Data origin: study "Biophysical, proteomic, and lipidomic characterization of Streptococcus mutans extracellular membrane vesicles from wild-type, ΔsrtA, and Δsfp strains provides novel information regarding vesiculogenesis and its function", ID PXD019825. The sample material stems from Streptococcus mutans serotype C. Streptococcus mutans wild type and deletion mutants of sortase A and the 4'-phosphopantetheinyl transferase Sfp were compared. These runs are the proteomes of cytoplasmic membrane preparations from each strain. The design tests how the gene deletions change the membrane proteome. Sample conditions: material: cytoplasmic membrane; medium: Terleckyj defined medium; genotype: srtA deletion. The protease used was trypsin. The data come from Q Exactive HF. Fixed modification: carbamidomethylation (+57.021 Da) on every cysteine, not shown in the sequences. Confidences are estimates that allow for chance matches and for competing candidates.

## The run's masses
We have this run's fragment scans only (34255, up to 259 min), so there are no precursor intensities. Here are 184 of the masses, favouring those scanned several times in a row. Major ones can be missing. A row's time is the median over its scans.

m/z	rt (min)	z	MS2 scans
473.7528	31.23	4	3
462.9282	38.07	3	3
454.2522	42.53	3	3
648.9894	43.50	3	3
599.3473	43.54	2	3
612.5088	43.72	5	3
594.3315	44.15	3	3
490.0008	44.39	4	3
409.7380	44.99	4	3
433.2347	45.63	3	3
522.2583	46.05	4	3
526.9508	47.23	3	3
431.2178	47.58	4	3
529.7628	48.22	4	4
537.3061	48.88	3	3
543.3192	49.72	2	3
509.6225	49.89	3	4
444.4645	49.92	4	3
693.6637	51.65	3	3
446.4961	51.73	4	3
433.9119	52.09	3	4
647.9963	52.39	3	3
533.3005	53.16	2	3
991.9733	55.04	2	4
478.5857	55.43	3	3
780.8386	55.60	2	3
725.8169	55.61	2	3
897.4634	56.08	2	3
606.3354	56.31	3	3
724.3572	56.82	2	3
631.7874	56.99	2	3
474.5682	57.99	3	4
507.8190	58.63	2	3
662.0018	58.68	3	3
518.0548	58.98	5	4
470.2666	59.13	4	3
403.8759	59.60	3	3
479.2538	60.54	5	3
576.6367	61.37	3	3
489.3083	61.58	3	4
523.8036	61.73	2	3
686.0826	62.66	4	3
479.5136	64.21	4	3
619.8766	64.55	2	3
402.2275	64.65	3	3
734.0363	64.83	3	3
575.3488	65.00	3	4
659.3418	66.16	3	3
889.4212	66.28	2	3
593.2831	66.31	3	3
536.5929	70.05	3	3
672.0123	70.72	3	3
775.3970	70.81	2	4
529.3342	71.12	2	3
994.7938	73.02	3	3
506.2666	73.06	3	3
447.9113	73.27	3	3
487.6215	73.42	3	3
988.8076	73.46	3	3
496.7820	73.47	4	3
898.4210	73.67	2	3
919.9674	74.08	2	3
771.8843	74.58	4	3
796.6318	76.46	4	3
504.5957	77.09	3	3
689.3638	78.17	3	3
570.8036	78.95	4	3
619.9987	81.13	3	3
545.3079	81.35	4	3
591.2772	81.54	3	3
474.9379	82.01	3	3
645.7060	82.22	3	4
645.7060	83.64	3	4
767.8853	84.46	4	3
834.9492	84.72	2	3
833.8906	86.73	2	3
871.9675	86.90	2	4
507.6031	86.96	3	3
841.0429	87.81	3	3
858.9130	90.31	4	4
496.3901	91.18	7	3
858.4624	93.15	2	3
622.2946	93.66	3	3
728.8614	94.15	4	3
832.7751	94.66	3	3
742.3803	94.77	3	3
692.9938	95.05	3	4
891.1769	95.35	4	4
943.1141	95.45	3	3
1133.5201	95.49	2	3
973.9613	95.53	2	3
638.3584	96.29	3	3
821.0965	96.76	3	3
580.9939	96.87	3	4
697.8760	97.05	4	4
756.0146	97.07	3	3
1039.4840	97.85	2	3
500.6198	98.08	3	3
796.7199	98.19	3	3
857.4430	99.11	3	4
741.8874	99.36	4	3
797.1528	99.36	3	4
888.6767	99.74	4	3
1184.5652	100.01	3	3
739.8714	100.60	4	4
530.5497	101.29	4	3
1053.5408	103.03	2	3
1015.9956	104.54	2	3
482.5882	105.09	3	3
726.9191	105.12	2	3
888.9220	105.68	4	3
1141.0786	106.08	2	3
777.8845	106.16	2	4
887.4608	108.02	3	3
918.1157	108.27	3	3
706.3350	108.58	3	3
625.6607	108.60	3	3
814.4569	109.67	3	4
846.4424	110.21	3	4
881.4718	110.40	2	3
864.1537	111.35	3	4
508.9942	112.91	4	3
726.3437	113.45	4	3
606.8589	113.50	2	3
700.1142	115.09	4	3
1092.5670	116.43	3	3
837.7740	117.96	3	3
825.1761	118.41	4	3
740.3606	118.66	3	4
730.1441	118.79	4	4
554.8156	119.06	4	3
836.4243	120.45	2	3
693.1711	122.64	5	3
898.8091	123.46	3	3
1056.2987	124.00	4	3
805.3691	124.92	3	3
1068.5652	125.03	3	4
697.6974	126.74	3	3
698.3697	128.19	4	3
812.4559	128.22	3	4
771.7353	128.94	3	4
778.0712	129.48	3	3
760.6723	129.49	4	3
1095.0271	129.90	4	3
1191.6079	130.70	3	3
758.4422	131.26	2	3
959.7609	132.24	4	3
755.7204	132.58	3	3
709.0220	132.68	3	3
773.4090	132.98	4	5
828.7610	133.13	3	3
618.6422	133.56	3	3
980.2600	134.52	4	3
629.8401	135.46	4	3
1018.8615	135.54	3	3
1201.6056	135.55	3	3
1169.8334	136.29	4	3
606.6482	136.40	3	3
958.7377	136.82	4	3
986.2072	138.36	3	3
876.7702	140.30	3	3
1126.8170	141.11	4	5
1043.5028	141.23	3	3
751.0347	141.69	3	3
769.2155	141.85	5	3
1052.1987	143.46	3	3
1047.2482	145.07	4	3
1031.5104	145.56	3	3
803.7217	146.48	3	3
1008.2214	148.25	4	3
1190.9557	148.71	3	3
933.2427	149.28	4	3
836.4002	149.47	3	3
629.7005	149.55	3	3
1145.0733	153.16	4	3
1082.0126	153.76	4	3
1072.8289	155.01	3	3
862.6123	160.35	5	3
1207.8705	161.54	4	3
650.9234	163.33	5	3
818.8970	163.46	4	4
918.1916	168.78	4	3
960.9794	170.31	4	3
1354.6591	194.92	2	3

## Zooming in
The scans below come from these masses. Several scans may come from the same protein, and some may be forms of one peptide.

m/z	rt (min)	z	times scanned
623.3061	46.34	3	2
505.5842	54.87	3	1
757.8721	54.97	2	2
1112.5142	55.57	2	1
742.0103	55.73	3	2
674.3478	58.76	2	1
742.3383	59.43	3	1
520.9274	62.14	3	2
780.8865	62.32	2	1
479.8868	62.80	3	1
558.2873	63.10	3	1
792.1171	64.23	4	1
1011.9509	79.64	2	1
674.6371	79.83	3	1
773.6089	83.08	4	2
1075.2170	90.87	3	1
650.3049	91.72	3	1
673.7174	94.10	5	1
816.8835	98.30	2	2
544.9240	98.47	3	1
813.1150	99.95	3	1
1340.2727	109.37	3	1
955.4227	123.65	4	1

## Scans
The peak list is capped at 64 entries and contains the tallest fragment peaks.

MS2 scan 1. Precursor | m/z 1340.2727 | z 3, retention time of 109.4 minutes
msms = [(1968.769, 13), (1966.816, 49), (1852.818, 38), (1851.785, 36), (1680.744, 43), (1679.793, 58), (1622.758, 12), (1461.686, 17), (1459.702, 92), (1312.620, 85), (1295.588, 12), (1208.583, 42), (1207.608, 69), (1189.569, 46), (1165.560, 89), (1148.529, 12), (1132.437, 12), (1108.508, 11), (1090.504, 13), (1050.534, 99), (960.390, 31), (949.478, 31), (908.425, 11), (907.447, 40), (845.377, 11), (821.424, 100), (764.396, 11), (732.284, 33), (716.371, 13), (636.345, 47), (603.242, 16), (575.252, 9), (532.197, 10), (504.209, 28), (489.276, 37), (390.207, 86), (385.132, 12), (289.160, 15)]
Candidate: AKSEYSQIGGSVPDDGFAEIDGDGYFFDTQGQFVTNR as its M+1 isotope, 90%
Ion assignments: 289.160 -> y2, 390.207 -> y3, 489.276 -> y4, 636.345 -> y5, 764.396 -> y6, 821.424 -> y7, 949.478 -> y8, 1050.534 -> y9, 1165.560 -> y10, 1312.620 -> y11, 1459.702 -> y12, 1622.758 -> y13, 1679.793 -> y14, 907.447 -> b8, 1108.508 -> b11, 1207.608 -> b12, 1148.529 -> y10-NH3, 1295.588 -> y11-NH3, 1090.504 -> b11-H2O, 1189.569 -> b12-H2O, 385.132 -> int. PDDG, 603.242 -> int. PDDGFA

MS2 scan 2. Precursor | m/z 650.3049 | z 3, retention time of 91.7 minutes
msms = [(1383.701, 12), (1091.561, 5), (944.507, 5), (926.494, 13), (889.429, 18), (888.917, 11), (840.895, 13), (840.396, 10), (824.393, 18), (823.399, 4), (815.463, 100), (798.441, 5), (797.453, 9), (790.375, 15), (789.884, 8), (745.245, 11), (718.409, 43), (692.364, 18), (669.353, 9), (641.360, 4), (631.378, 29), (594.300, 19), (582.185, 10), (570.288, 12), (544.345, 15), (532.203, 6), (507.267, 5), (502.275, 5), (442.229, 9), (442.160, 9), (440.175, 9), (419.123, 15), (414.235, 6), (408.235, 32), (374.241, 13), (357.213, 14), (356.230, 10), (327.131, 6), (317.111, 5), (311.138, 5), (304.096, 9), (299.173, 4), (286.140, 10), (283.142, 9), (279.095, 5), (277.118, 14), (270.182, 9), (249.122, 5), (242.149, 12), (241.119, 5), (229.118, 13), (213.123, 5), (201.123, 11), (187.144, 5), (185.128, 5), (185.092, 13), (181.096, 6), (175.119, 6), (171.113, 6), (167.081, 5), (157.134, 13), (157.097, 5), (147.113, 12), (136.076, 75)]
Candidate: IDGMDYYFEPSSGIQVK, 99%
Ion assignments: 147.113 -> y1, 374.241 -> y3, 544.345 -> y5, 631.378 -> y6, 718.409 -> y7, 815.463 -> y8, 408.235 -> y8 2+, 944.507 -> y9, 229.118 -> b2, 286.140 -> b3, 532.203 -> b5, 356.230 -> y3-H2O, 357.213 -> y3-NH3, 797.453 -> y8-H2O, 798.441 -> y8-NH3, 926.494 -> y9-H2O, 201.123 -> a2, 157.097 -> int. PS-CO, 167.081 -> int. PS-H2O, 171.113 -> int. GI, 185.092 -> int. PS, 242.149 -> int. IQ, 249.122 -> int. FE-CO, 277.118 -> int. FE, 283.142 -> int. YF-CO, 299.173 -> int. GIQ, 304.096 -> int. DGM, 311.138 -> int. YF, 327.131 -> int. YY, 419.123 -> int. DGMD, 442.160 -> int. DYY, 442.229 -> int. PSSGI, 570.288 -> int. PSSGIQ, 136.076 -> imm. Y

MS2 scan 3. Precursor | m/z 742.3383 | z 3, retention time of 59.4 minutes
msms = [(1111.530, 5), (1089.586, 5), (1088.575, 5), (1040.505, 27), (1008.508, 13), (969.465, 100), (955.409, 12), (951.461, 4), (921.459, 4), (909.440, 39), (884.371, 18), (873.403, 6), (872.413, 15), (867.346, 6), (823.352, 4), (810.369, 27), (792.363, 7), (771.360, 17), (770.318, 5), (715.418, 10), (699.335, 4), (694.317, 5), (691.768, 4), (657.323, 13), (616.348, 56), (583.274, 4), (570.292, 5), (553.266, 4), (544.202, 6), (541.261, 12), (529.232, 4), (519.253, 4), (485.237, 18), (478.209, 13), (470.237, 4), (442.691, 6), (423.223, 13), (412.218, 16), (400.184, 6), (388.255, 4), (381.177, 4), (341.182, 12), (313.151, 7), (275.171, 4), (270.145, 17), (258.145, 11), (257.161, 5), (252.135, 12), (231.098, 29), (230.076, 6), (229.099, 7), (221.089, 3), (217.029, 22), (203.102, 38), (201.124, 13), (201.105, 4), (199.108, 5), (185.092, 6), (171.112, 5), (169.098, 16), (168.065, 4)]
Candidate: TEPATAAENNDAAPTNSFFEK, 99%
Ion assignments: 423.223 -> y3, 570.292 -> y4, 657.323 -> y5, 872.413 -> y7, 969.465 -> y8, 485.237 -> y8 2+, 1040.505 -> y9, 1111.530 -> y10, 231.098 -> b2, 771.360 -> b8, 258.145 -> y2-H2O, 951.461 -> y8-H2O, 381.177 -> b4-H2O, 553.266 -> b6-H2O, 203.102 -> a2, 169.098 -> int. PA, 171.112 -> int. PT-CO, 199.108 -> int. PT, 230.076 -> int. ND, 252.135 -> int. PAT-H2O, 270.145 -> int. PAT, 313.151 -> int. PTN, 341.182 -> int. PATA, 400.184 -> int. PTNS, 412.218 -> int. PATAA, 541.261 -> int. PATAAE, 694.317 -> int. PTNSFF

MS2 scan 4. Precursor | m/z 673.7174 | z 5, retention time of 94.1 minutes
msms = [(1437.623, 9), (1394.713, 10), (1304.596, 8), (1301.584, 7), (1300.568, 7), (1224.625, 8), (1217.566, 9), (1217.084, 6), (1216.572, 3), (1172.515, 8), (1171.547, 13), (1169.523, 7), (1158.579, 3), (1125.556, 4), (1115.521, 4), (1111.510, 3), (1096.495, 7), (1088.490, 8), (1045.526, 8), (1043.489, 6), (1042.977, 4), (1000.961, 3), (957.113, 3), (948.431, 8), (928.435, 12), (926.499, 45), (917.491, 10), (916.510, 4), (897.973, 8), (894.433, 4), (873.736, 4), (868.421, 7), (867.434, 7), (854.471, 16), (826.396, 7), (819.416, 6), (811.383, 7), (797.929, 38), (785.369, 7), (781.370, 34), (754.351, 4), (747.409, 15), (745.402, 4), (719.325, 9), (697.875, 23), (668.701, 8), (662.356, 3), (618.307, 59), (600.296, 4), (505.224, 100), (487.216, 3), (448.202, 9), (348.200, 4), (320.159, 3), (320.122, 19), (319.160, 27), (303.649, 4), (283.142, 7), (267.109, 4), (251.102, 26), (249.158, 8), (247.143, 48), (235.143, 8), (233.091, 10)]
Candidate: FVYSSYADPLHYENIKHEGWFYLGEDGK, 90%
Ion assignments: 319.160 -> y3, 448.202 -> y4, 505.224 -> y5, 618.307 -> y6, 781.370 -> y7, 928.435 -> y8, 1171.547 -> y10, 1300.568 -> y11, 1437.623 -> y12, 719.325 -> y12 2+, 1042.977 -> y17 2+, 1111.510 -> y18 2+, 1216.572 -> y20 2+, 811.383 -> y20 3+, 247.143 -> b2, 487.216 -> y5-H2O, 600.296 -> y6-H2O, 1096.495 -> y9-H2O, 1088.490 -> b18-H2O 2+, 233.091 -> int. YS-H2O, 251.102 -> int. YS, 267.109 -> int. HE, 348.200 -> int. PLH, 754.351 -> int. PLHYEN, 1217.084 -> y20 2+ M+1

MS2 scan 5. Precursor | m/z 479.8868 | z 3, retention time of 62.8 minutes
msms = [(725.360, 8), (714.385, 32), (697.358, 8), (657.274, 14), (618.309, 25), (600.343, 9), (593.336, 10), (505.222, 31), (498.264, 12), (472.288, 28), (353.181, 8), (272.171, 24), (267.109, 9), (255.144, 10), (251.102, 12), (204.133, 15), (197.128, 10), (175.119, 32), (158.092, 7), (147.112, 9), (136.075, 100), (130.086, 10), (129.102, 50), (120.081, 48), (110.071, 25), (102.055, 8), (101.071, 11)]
Candidate: HEGWFYLGEDGK, 99%
Ion assignments: 147.112 -> y1, 204.133 -> y2, 505.222 -> y5, 618.309 -> y6, 267.109 -> b2, 657.274 -> b5, 129.102 -> y1-H2O, 130.086 -> y1-NH3, 102.055 -> imm. E, 110.071 -> imm. H, 120.081 -> imm. F, 136.075 -> imm. Y
Looks chimeric with: QIQQILNQSIPR (3+, m/z 479.94): 175.119 -> y1, 272.171 -> y2, 472.288 -> y4, 498.264 -> b4, 600.343 -> y5, 714.385 -> y6

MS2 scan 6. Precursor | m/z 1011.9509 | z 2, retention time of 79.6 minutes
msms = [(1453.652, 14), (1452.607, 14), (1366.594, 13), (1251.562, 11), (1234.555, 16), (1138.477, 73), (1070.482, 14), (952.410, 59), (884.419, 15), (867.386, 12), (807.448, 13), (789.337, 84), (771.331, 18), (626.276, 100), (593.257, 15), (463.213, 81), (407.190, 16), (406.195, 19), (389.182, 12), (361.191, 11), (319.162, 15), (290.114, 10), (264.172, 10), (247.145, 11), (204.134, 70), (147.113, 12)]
Candidate: KYDYSNIWYYYGSDGK as its M+1 isotope, 99%
Ion assignments: 147.113 -> y1, 204.134 -> y2, 319.162 -> y3, 406.195 -> y4, 463.213 -> y5, 626.276 -> y6, 789.337 -> y7, 952.410 -> y8, 1138.477 -> y9, 1251.562 -> y10, 407.190 -> b3, 771.331 -> b6, 884.419 -> b7, 1070.482 -> b8, 1234.555 -> y10-NH3, 389.182 -> b3-H2O, 867.386 -> b7-NH3, 264.172 -> a2

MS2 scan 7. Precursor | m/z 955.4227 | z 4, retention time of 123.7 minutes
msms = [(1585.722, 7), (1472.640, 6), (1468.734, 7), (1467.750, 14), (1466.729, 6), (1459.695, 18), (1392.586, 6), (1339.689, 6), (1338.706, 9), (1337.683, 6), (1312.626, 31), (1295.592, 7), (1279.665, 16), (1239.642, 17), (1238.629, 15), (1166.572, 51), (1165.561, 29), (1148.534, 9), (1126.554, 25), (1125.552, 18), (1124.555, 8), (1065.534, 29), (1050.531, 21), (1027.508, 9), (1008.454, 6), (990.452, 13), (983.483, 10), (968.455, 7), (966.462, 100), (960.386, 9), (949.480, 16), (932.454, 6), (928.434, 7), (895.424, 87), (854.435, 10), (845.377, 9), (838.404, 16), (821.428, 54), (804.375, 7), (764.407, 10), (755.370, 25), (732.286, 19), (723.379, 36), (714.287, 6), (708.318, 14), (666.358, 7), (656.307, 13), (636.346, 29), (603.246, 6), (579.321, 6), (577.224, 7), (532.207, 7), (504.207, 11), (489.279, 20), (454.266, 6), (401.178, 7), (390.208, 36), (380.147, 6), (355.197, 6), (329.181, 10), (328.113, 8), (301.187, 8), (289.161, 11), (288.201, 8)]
Candidate: SEYSQIGGSVPDDGFAEIDGDGYFFDTQGQFVTNR, 90%
Ion assignments: 289.161 -> y2, 390.208 -> y3, 489.279 -> y4, 636.346 -> y5, 764.407 -> y6, 821.428 -> y7, 949.480 -> y8, 1050.531 -> y9, 1165.561 -> y10, 1312.626 -> y11, 1459.695 -> y12, 380.147 -> b3, 708.318 -> b6, 1008.454 -> b10, 1392.586 -> b14, 932.454 -> y8-NH3, 1148.534 -> y10-NH3, 1295.592 -> y11-NH3, 577.224 -> b5-H2O, 990.452 -> b10-H2O, 328.113 -> int. PDD, 329.181 -> int. SQI, 532.207 -> int. PDDGF

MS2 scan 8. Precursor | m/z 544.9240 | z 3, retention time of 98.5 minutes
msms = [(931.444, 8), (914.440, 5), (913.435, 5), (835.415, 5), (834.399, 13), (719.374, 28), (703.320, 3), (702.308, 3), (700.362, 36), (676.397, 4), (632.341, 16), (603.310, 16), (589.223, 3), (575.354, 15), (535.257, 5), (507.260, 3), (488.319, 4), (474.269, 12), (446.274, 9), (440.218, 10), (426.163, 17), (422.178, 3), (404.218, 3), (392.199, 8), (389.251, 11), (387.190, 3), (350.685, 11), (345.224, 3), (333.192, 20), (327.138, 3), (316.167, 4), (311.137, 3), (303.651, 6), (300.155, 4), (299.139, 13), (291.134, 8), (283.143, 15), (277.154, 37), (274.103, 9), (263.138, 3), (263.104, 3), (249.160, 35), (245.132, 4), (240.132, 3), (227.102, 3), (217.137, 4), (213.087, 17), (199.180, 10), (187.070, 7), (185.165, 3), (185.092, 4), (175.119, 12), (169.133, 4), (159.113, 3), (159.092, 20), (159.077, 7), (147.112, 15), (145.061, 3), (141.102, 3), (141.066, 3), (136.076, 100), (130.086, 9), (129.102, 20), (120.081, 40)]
Candidate: IYYFDPDSGELWK, 99%
Ion assignments: 147.112 -> y1, 333.192 -> y2, 446.274 -> y3, 632.341 -> y5, 719.374 -> y6, 834.399 -> y7, 931.444 -> y8, 277.154 -> b2, 440.218 -> b3, 702.308 -> b5, 129.102 -> y1-H2O, 130.086 -> y1-NH3, 316.167 -> y2-NH3, 913.435 -> y8-H2O, 249.160 -> a2, 145.061 -> int. SG, 159.077 -> int. GE-CO, 185.092 -> int. DP-CO, 187.070 -> int. GE, 213.087 -> int. DP, 263.104 -> int. FD, 274.103 -> int. SGE, 283.143 -> int. YF-CO, 300.155 -> int. GEL, 311.137 -> int. YF, 387.190 -> int. SGEL, 426.163 -> int. YFD, 120.081 -> imm. F, 136.076 -> imm. Y, 159.092 -> imm. W, 914.440 -> y8-H2O M+1
Looks chimeric with: LIKEADIKFDLAFTSVLTR (4+, m/z 545.81): 175.119 -> y1, 389.251 -> y3, 488.319 -> y4, 575.354 -> y5, 676.397 -> y6

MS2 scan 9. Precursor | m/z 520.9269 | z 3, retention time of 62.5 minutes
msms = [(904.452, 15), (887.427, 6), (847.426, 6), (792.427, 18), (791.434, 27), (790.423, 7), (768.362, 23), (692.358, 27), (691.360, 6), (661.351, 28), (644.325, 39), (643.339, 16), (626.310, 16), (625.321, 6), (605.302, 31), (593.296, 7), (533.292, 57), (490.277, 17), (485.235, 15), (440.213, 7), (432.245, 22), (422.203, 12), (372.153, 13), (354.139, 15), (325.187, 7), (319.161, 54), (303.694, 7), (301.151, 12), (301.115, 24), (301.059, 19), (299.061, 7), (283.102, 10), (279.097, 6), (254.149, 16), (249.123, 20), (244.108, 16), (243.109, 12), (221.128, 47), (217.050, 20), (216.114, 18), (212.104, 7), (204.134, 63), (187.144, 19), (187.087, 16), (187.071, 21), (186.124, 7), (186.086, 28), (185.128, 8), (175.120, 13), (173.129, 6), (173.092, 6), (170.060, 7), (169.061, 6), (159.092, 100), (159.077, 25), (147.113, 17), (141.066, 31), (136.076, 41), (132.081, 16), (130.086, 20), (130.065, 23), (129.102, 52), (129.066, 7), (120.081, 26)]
Candidate: ADGQLATGWQTIDGK, 99%
Ion assignments: 147.113 -> y1, 204.134 -> y2, 319.161 -> y3, 432.245 -> y4, 533.292 -> y5, 661.351 -> y6, 847.426 -> y7, 904.452 -> y8, 187.071 -> b2, 372.153 -> b4, 485.235 -> b5, 129.102 -> y1-H2O, 130.086 -> y1-NH3, 186.124 -> y2-H2O, 301.151 -> y3-H2O, 643.339 -> y6-H2O, 644.325 -> y6-NH3, 887.427 -> y8-NH3, 169.061 -> b2-H2O, 354.139 -> b4-H2O, 159.077 -> a2, 173.092 -> int. AT, 185.128 -> int. LA, 186.086 -> int. GQ, 216.114 -> int. GW-CO, 244.108 -> int. GW, 301.115 -> int. DGQ, 159.092 -> imm. W

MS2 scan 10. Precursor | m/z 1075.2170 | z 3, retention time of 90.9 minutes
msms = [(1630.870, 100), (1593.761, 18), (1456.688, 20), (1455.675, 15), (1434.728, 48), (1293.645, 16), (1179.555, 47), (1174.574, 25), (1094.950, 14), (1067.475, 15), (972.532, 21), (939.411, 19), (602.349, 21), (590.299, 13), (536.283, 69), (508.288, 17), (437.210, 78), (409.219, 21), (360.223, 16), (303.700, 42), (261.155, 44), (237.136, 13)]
Candidate: GEIHVETGDQIIYHPVFISDSPSVLEVNK as its M+1 isotope, 70%; or GEIHVETGDQ(+0.98)IIYHPVFISDSPSVLEVNK, 20%
Ion assignments (top candidate): 261.155 -> y2, 360.223 -> y3, 602.349 -> y5, 972.532 -> y9, 1174.574 -> y11, 1434.728 -> y13, 1630.870 -> y15, 437.210 -> b4, 536.283 -> b5, 1179.555 -> b11, 409.219 -> a4, 508.288 -> a5, 237.136 -> int. HV

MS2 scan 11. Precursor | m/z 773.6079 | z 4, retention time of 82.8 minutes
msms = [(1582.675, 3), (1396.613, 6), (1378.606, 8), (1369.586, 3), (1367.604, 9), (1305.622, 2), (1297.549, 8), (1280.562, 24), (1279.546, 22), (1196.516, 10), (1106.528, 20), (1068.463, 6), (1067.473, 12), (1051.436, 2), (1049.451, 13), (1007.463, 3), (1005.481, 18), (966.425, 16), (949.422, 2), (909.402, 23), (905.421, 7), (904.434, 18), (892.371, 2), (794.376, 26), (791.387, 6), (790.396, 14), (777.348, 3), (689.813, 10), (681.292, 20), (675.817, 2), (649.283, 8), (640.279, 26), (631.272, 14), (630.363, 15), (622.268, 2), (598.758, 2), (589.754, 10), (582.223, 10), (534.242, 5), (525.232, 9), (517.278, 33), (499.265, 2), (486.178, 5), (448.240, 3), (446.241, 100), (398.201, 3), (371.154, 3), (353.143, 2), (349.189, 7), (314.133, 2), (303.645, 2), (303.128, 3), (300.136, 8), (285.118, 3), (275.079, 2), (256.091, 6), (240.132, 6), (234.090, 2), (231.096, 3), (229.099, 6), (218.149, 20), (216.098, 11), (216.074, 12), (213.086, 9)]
Candidate: unassigned

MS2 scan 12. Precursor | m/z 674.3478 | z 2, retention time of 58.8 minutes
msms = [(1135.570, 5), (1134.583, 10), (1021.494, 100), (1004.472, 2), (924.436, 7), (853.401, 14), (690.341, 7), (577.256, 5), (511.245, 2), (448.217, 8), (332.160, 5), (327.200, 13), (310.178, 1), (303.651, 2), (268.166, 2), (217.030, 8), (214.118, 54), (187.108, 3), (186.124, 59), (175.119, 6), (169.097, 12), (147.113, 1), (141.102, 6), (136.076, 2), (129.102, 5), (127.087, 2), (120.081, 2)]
Candidate: NVIPAYLESGER, 99%
Ion assignments: 175.119 -> y1, 448.217 -> y4, 577.256 -> y5, 690.341 -> y6, 853.401 -> y7, 924.436 -> y8, 1021.494 -> y9, 511.245 -> y9 2+, 1134.583 -> y10, 214.118 -> b2, 327.200 -> b3, 1004.472 -> y9-NH3, 310.178 -> b3-NH3, 186.124 -> a2, 141.102 -> int. PA-CO, 169.097 -> int. PA, 332.160 -> int. PAY, 136.076 -> imm. Y

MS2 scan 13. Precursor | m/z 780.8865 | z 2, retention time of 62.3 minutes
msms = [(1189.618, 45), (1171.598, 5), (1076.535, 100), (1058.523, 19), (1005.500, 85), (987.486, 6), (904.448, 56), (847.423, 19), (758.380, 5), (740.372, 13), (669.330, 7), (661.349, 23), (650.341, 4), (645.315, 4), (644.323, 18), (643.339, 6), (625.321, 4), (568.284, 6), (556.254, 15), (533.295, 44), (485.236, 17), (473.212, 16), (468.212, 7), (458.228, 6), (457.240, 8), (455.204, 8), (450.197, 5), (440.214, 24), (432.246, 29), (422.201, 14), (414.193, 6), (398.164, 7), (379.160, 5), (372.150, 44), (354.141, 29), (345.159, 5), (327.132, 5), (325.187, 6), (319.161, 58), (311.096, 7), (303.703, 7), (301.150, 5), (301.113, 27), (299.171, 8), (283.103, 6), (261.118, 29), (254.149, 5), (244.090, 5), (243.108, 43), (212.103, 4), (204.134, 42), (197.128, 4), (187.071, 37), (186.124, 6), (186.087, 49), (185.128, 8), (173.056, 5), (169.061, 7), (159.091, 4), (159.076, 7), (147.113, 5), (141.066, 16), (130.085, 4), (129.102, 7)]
Same neutral mass as scan 9, in a different charge state and at about the same time. Recurring here: scan 9's y1, y2, y3, y4, y5, y6, y7 and y8.
Candidate: ADGQLATGWQTIDGK, 99%
Ion assignments: 147.113 -> y1, 204.134 -> y2, 319.161 -> y3, 432.246 -> y4, 533.295 -> y5, 661.349 -> y6, 847.423 -> y7, 904.448 -> y8, 1005.500 -> y9, 1076.535 -> y10, 1189.618 -> y11, 187.071 -> b2, 244.090 -> b3, 372.150 -> b4, 485.236 -> b5, 129.102 -> y1-H2O, 130.085 -> y1-NH3, 186.124 -> y2-H2O, 301.150 -> y3-H2O, 643.339 -> y6-H2O, 644.323 -> y6-NH3, 987.486 -> y9-H2O, 1058.523 -> y10-H2O, 1171.598 -> y11-H2O, 650.341 -> y12-H2O 2+, 169.061 -> b2-H2O, 354.141 -> b4-H2O, 468.212 -> b5-NH3, 159.076 -> a2, 457.240 -> a5, 173.056 -> int. DG, 185.128 -> int. LA, 186.087 -> int. GQ, 299.171 -> int. GQL, 301.113 -> int. DGQ, 473.212 -> int. TGWQ, 159.091 -> imm. W

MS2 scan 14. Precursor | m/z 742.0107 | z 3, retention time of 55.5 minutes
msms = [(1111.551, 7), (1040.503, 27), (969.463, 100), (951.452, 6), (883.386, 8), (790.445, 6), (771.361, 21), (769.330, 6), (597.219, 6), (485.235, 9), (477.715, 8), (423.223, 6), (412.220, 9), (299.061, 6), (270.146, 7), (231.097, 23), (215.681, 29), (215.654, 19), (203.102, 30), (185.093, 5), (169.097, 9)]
Candidate: TEPATAAENNNAAPTNSFFEK, 90%
Ion assignments: 423.223 -> y3, 969.463 -> y8, 485.235 -> y8 2+, 1040.503 -> y9, 1111.551 -> y10, 231.097 -> b2, 771.361 -> b8, 951.452 -> y8-H2O, 203.102 -> a2, 169.097 -> int. PA, 270.146 -> int. PAT, 412.220 -> int. PATAA

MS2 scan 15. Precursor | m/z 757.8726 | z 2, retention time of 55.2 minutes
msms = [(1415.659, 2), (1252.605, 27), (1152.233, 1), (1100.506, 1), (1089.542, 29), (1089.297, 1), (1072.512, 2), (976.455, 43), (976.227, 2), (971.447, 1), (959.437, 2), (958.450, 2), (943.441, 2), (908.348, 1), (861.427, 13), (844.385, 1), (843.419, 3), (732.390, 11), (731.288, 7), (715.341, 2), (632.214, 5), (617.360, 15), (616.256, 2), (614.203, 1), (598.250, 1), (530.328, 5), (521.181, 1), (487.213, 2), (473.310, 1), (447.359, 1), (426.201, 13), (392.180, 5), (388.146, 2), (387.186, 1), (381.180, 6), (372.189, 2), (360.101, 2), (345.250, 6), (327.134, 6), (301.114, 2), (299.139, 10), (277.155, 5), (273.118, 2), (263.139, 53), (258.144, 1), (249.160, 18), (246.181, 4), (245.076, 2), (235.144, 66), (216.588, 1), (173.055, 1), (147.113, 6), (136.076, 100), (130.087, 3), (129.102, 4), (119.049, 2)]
Candidate: VYYLDEDSGQVVK, 99%
Ion assignments: 147.113 -> y1, 246.181 -> y2, 345.250 -> y3, 473.310 -> y4, 530.328 -> y5, 617.360 -> y6, 732.390 -> y7, 861.427 -> y8, 976.455 -> y9, 1089.542 -> y10, 1252.605 -> y11, 1415.659 -> y12, 263.139 -> b2, 426.201 -> b3, 129.102 -> y1-H2O, 130.087 -> y1-NH3, 843.419 -> y8-H2O, 958.450 -> y9-H2O, 959.437 -> y9-NH3, 1072.512 -> y10-NH3, 235.144 -> a2, 245.076 -> int. DE, 249.160 -> int. YL-CO, 273.118 -> int. SGQ, 277.155 -> int. YL, 299.139 -> int. YY-CO, 327.134 -> int. YY, 360.101 -> int. DED, 372.189 -> int. SGQV, 388.146 -> int. DSGQ, 392.180 -> int. YLD, 136.076 -> imm. Y

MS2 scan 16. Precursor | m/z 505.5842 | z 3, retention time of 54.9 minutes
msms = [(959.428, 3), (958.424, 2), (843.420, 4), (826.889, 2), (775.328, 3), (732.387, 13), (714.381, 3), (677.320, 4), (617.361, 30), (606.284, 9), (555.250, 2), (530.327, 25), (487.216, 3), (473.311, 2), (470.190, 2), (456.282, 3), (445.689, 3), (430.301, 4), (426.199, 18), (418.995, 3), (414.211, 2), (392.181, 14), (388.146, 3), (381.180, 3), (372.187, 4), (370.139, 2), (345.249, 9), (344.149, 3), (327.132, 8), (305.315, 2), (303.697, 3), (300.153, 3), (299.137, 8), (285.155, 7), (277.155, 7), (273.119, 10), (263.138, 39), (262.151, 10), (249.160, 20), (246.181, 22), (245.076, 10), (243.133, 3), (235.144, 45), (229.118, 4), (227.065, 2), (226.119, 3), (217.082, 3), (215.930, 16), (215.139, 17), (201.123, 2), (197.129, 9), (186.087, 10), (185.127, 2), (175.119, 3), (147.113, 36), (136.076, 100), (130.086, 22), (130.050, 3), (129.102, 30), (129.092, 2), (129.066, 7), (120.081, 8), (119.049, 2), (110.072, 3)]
Same neutral mass as scan 15, in a different charge state and at about the same time. The peaks in common include scan 15's b3, y1, y2, y3, y4, y5, y6 and y7.
Candidate: VYYLDEDSGQVVK, 99%
Ion assignments: 147.113 -> y1, 246.181 -> y2, 345.249 -> y3, 473.311 -> y4, 530.327 -> y5, 617.361 -> y6, 732.387 -> y7, 263.138 -> b2, 426.199 -> b3, 129.102 -> y1-H2O, 130.086 -> y1-NH3, 456.282 -> y4-NH3, 714.381 -> y7-H2O, 843.420 -> y8-H2O, 959.428 -> y9-NH3, 235.144 -> a2, 186.087 -> int. GQ, 201.123 -> int. LD-CO, 217.082 -> int. DE-CO, 227.065 -> int. DE-H2O, 229.118 -> int. LD, 245.076 -> int. DE, 249.160 -> int. YL-CO, 273.119 -> int. SGQ, 277.155 -> int. YL, 285.155 -> int. GQV, 299.137 -> int. YY-CO, 327.132 -> int. YY, 372.187 -> int. SGQV, 388.146 -> int. DSGQ, 392.181 -> int. YLD, 136.076 -> imm. Y

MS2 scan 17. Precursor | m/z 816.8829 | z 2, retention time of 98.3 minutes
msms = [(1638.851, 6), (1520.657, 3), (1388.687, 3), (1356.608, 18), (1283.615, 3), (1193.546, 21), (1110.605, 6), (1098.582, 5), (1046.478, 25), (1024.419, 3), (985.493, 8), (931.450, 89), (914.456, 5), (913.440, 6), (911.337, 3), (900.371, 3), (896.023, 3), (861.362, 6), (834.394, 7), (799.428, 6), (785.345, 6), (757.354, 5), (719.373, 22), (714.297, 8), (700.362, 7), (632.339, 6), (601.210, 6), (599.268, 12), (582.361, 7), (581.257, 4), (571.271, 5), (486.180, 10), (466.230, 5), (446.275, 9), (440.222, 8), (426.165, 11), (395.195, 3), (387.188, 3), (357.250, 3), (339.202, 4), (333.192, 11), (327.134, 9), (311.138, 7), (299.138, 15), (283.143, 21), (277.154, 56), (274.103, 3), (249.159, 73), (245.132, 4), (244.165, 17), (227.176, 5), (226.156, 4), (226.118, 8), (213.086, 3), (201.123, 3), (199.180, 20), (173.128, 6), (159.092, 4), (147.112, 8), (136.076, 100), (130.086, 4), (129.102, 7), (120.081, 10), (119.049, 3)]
The same neutral mass as scan 8, at another charge and at about the same time. Recurring here: scan 8's b3, y1, y2, y3, y5, y6, y7 and y8.
Candidate: IYYFDPDSGELWK, 99%
Ion assignments: 147.112 -> y1, 333.192 -> y2, 446.275 -> y3, 632.339 -> y5, 719.373 -> y6, 834.394 -> y7, 931.450 -> y8, 466.230 -> y8 2+, 1046.478 -> y9, 1193.546 -> y10, 1356.608 -> y11, 277.154 -> b2, 440.222 -> b3, 129.102 -> y1-H2O, 130.086 -> y1-NH3, 913.440 -> y8-H2O, 249.159 -> a2, 213.086 -> int. DP, 274.103 -> int. SGE, 283.143 -> int. YF-CO, 299.138 -> int. YY-CO, 311.138 -> int. YF, 327.134 -> int. YY, 387.188 -> int. SGEL, 426.165 -> int. YFD, 486.180 -> int. PDSGE, 599.268 -> int. PDSGEL, 120.081 -> imm. F, 136.076 -> imm. Y, 159.092 -> imm. W

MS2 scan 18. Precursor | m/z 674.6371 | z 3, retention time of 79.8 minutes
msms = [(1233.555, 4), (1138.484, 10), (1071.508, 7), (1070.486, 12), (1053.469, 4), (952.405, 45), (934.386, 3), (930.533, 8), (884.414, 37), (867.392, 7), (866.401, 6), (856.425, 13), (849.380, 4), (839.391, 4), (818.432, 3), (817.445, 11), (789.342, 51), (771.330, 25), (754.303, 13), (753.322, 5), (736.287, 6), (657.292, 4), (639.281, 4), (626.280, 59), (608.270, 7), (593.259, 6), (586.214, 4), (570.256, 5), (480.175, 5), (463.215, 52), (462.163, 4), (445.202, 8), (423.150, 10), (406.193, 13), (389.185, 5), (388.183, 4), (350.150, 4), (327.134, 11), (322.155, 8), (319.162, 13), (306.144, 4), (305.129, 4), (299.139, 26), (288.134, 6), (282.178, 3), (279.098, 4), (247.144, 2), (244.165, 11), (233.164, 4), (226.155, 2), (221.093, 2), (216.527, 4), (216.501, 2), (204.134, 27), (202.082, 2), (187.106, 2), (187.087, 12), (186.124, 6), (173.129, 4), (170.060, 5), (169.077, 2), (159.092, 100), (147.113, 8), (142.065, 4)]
Candidate: KYDYSNIWYYYGSDGK, 99%
Ion assignments: 147.113 -> y1, 204.134 -> y2, 319.162 -> y3, 406.193 -> y4, 463.215 -> y5, 626.280 -> y6, 789.342 -> y7, 952.405 -> y8, 1138.484 -> y9, 570.256 -> b4, 657.292 -> b5, 771.330 -> b6, 884.414 -> b7, 1070.486 -> b8, 1233.555 -> b9, 186.124 -> y2-H2O, 187.106 -> y2-NH3, 388.183 -> y4-H2O, 445.202 -> y5-H2O, 608.270 -> y6-H2O, 305.129 -> y6-NH3 2+, 934.386 -> y8-H2O, 389.185 -> b3-H2O, 639.281 -> b5-H2O, 753.322 -> b6-H2O, 754.303 -> b6-NH3, 866.401 -> b7-H2O, 867.392 -> b7-NH3, 1053.469 -> b8-NH3, 856.425 -> a7, 202.082 -> int. SN, 221.093 -> int. YG, 279.098 -> int. YD, 299.139 -> int. YY-CO, 322.155 -> int. WY-CO, 327.134 -> int. YY, 350.150 -> int. WY, 423.150 -> int. YGSD, 480.175 -> int. DYSN, 159.092 -> imm. W

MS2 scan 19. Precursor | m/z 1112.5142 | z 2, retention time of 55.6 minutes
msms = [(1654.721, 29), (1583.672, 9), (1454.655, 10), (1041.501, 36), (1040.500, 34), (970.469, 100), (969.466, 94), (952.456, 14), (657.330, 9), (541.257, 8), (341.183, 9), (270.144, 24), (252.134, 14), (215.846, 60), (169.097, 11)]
Candidate: TEPATAAENNNAAPTNSFFEK, 60%
Ion assignments: 657.330 -> y5, 969.466 -> y8, 1040.500 -> y9, 1654.721 -> b17, 952.456 -> y8-NH3, 252.134 -> int. PAT-H2O, 270.144 -> int. PAT, 341.183 -> int. PATA, 970.469 -> y8 M+1, 1041.501 -> y9 M+1

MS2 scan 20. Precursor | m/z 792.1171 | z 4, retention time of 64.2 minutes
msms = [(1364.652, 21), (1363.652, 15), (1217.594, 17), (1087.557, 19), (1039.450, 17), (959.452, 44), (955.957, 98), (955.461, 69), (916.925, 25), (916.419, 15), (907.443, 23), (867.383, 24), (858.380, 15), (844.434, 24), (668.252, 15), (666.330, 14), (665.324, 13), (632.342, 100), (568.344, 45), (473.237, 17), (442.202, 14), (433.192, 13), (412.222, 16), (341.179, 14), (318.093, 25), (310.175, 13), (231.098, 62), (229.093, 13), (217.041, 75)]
Compared with scan 3, this peptide measures about 940.45 Da heavier. Recurring here: scan 3's b2. Moved by the same mass, divided by the ion's charge: that scan's y3 to 1363.652 (y10 here), y8 2+ to 955.461 (y15 2+ here).
Candidate: TEPATAAENNDAAPTNSFFEKDGKWYYK, 90%
Ion assignments: 310.175 -> y2, 473.237 -> y3, 844.434 -> y6, 959.452 -> y7, 1087.557 -> y8, 1363.652 -> y10, 955.461 -> y15 2+, 231.098 -> b2, 867.383 -> b9-H2O, 341.179 -> int. PATA, 955.957 -> y15 2+ M+1, 1364.652 -> y10 M+1

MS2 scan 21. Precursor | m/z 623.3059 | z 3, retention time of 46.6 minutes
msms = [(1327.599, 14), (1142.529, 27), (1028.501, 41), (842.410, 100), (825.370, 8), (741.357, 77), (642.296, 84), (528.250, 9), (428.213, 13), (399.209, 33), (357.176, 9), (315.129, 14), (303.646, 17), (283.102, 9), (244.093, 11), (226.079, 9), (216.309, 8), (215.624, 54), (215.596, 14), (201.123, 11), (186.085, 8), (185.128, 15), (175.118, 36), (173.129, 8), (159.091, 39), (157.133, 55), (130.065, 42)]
Candidate: LAQDLGQNWTVNESHR, 99%
Ion assignments: 175.118 -> y1, 399.209 -> y3, 528.250 -> y4, 642.296 -> y5, 741.357 -> y6, 842.410 -> y7, 1142.529 -> y9, 1327.599 -> y11, 185.128 -> b2, 428.213 -> b4, 157.133 -> a2, 173.129 -> int. TV-CO, 186.085 -> int. GQ, 201.123 -> int. TV, 244.093 -> int. QD, 315.129 -> int. AQD, 357.176 -> int. QDL, 159.091 -> imm. W

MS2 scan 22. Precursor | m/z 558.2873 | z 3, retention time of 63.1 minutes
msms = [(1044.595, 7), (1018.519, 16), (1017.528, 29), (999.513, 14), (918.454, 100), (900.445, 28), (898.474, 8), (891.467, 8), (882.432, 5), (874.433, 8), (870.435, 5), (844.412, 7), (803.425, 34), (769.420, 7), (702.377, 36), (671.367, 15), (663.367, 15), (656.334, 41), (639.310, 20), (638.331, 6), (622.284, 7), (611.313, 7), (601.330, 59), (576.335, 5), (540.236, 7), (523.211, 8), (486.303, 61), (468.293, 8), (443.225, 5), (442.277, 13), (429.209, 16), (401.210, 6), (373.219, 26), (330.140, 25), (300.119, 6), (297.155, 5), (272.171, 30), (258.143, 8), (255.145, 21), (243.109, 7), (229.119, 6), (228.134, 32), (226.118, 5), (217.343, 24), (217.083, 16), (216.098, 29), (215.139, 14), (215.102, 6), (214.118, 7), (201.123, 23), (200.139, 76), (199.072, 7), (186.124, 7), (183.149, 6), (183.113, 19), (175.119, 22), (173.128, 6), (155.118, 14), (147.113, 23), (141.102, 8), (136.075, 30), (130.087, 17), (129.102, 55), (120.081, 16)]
Candidate: NLSQNVVDTTDLTPR, 99%
Ion assignments: 175.119 -> y1, 272.171 -> y2, 373.219 -> y3, 486.303 -> y4, 601.330 -> y5, 702.377 -> y6, 803.425 -> y7, 918.454 -> y8, 1017.528 -> y9, 228.134 -> b2, 443.225 -> b4, 656.334 -> b6, 870.435 -> b8, 255.145 -> y2-NH3, 468.293 -> y4-H2O, 900.445 -> y8-H2O, 999.513 -> y9-H2O, 297.155 -> b3-H2O, 540.236 -> b5-NH3, 638.331 -> b6-H2O, 639.310 -> b6-NH3, 200.139 -> a2, 173.128 -> int. LS-CO, 183.113 -> int. LS-H2O, 186.124 -> int. NV-CO, 199.072 -> int. DT-H2O, 201.123 -> int. LS, 214.118 -> int. NV, 215.102 -> int. VD, 215.139 -> int. LT, 216.098 -> int. SQ, 217.083 -> int. DT, 229.119 -> int. DL, 243.109 -> int. QN, 330.140 -> int. SQN, 429.209 -> int. SQNV

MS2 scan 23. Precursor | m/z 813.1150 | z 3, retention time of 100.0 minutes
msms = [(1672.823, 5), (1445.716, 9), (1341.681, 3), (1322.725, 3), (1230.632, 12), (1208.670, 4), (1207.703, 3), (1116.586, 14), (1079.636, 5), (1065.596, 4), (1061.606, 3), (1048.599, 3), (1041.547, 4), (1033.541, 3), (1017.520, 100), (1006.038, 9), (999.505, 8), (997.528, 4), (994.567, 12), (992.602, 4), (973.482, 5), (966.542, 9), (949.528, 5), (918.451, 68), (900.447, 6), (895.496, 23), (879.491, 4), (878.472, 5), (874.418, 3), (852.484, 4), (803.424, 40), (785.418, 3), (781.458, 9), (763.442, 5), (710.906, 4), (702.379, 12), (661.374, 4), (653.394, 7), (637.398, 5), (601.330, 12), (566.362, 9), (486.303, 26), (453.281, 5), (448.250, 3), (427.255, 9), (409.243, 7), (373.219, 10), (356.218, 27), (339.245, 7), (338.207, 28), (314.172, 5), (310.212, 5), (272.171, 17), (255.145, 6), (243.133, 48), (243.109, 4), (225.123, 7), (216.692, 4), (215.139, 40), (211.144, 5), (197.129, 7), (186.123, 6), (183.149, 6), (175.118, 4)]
Relative to scan 22, the neutral mass is about 764.48 Da heavier. The peaks in common include scan 22's y2, y3, y4, y5, y6, y7, y8 and y9. Moved by the same mass: that scan's b2 to 992.602 (b9 here), b4 to 1207.703 (b11 here).
Candidate: ELLAPLKNLSQNVVDTTDLTPR, 99%
Ion assignments: 175.118 -> y1, 272.171 -> y2, 373.219 -> y3, 486.303 -> y4, 601.330 -> y5, 702.379 -> y6, 803.424 -> y7, 918.451 -> y8, 1017.520 -> y9, 1116.586 -> y10, 1230.632 -> y11, 1445.716 -> y13, 1006.038 -> y18 2+, 243.133 -> b2, 356.218 -> b3, 427.255 -> b4, 637.398 -> b6, 992.602 -> b9, 1079.636 -> b10, 1207.703 -> b11, 661.374 -> b12 2+, 710.906 -> b13 2+, 255.145 -> y2-NH3, 785.418 -> y7-H2O, 900.447 -> y8-H2O, 999.505 -> y9-H2O, 997.528 -> y18-NH3 2+, 225.123 -> b2-H2O, 338.207 -> b3-H2O, 409.243 -> b4-H2O, 215.139 -> a2, 183.149 -> int. PL-CO, 211.144 -> int. PL, 243.109 -> int. QN, 314.172 -> int. VVD, 453.281 -> int. PLKN, 566.362 -> int. PLKNL, 653.394 -> int. PLKNLS

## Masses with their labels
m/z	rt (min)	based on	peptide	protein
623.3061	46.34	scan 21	LAQDLGQNWTVNESHR	SMU_1306c
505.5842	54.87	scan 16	VYYLDEDSGQVVK	gbpA
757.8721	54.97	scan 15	VYYLDEDSGQVVK	gbpA
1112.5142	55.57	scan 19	TEPATAAENNNAAPTNSFFEK (uncertain)	gbpA, if the peptide is right
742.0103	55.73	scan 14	TEPATAAENNNAAPTNSFFEK	gbpA
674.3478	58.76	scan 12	NVIPAYLESGER	glgC
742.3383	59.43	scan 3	TEPATAAENNDAAPTNSFFEK	gbpA (or a close relative)
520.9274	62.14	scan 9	ADGQLATGWQTIDGK	gbpA
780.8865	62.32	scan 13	ADGQLATGWQTIDGK	gbpA
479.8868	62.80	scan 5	HEGWFYLGEDGK	gbpA
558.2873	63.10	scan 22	NLSQNVVDTTDLTPR	SMU_1306c
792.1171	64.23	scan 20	TEPATAAENNDAAPTNSFFEKDGKWYYK	gbpA (or a close relative)
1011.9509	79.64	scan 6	KYDYSNIWYYYGSDGK as its M+1 isotope	gbpA
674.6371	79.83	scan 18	KYDYSNIWYYYGSDGK	gbpA
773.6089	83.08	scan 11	unassigned	-
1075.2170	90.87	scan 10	GEIHVETGDQIIYHPVFISDSPSVLEVNK as its M+1 isotope (uncertain)	gbpA
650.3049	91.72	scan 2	IDGMDYYFEPSSGIQVK	gbpA
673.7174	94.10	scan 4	FVYSSYADPLHYENIKHEGWFYLGEDGK	gbpA
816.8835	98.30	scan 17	IYYFDPDSGELWK	gbpA
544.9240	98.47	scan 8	IYYFDPDSGELWK	gbpA
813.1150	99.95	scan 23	ELLAPLKNLSQNVVDTTDLTPR	SMU_1306c
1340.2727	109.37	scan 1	AKSEYSQIGGSVPDDGFAEIDGDGYFFDTQGQFVTNR as its M+1 isotope	gbpA
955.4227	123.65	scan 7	SEYSQIGGSVPDDGFAEIDGDGYFFDTQGQFVTNR	gbpA

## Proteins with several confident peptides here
- Scans 1, 2, 3, 4, 5, 6, 7, 8, 9, 10, 13, 14, 15, 16, 17, 18 and 20: 13 peptides of Glucan-binding protein A (gbpA, A0A060N4E7). These scans cover residues 146-173, 175-189, 202-243, 246-273, 366-382, 392-404, 458-494 and 498-513 of its 564 residues. 2 of the peptides could also come from a close relative. Scan 19 may belong here too.
- Scans 21, 22 and 23: 3 peptides of Nucleotide-binding protein SMU_1306c (SMU_1306c, Q8DTM7). These scans cover residues 128-149 and 269-284 of its 296 residues.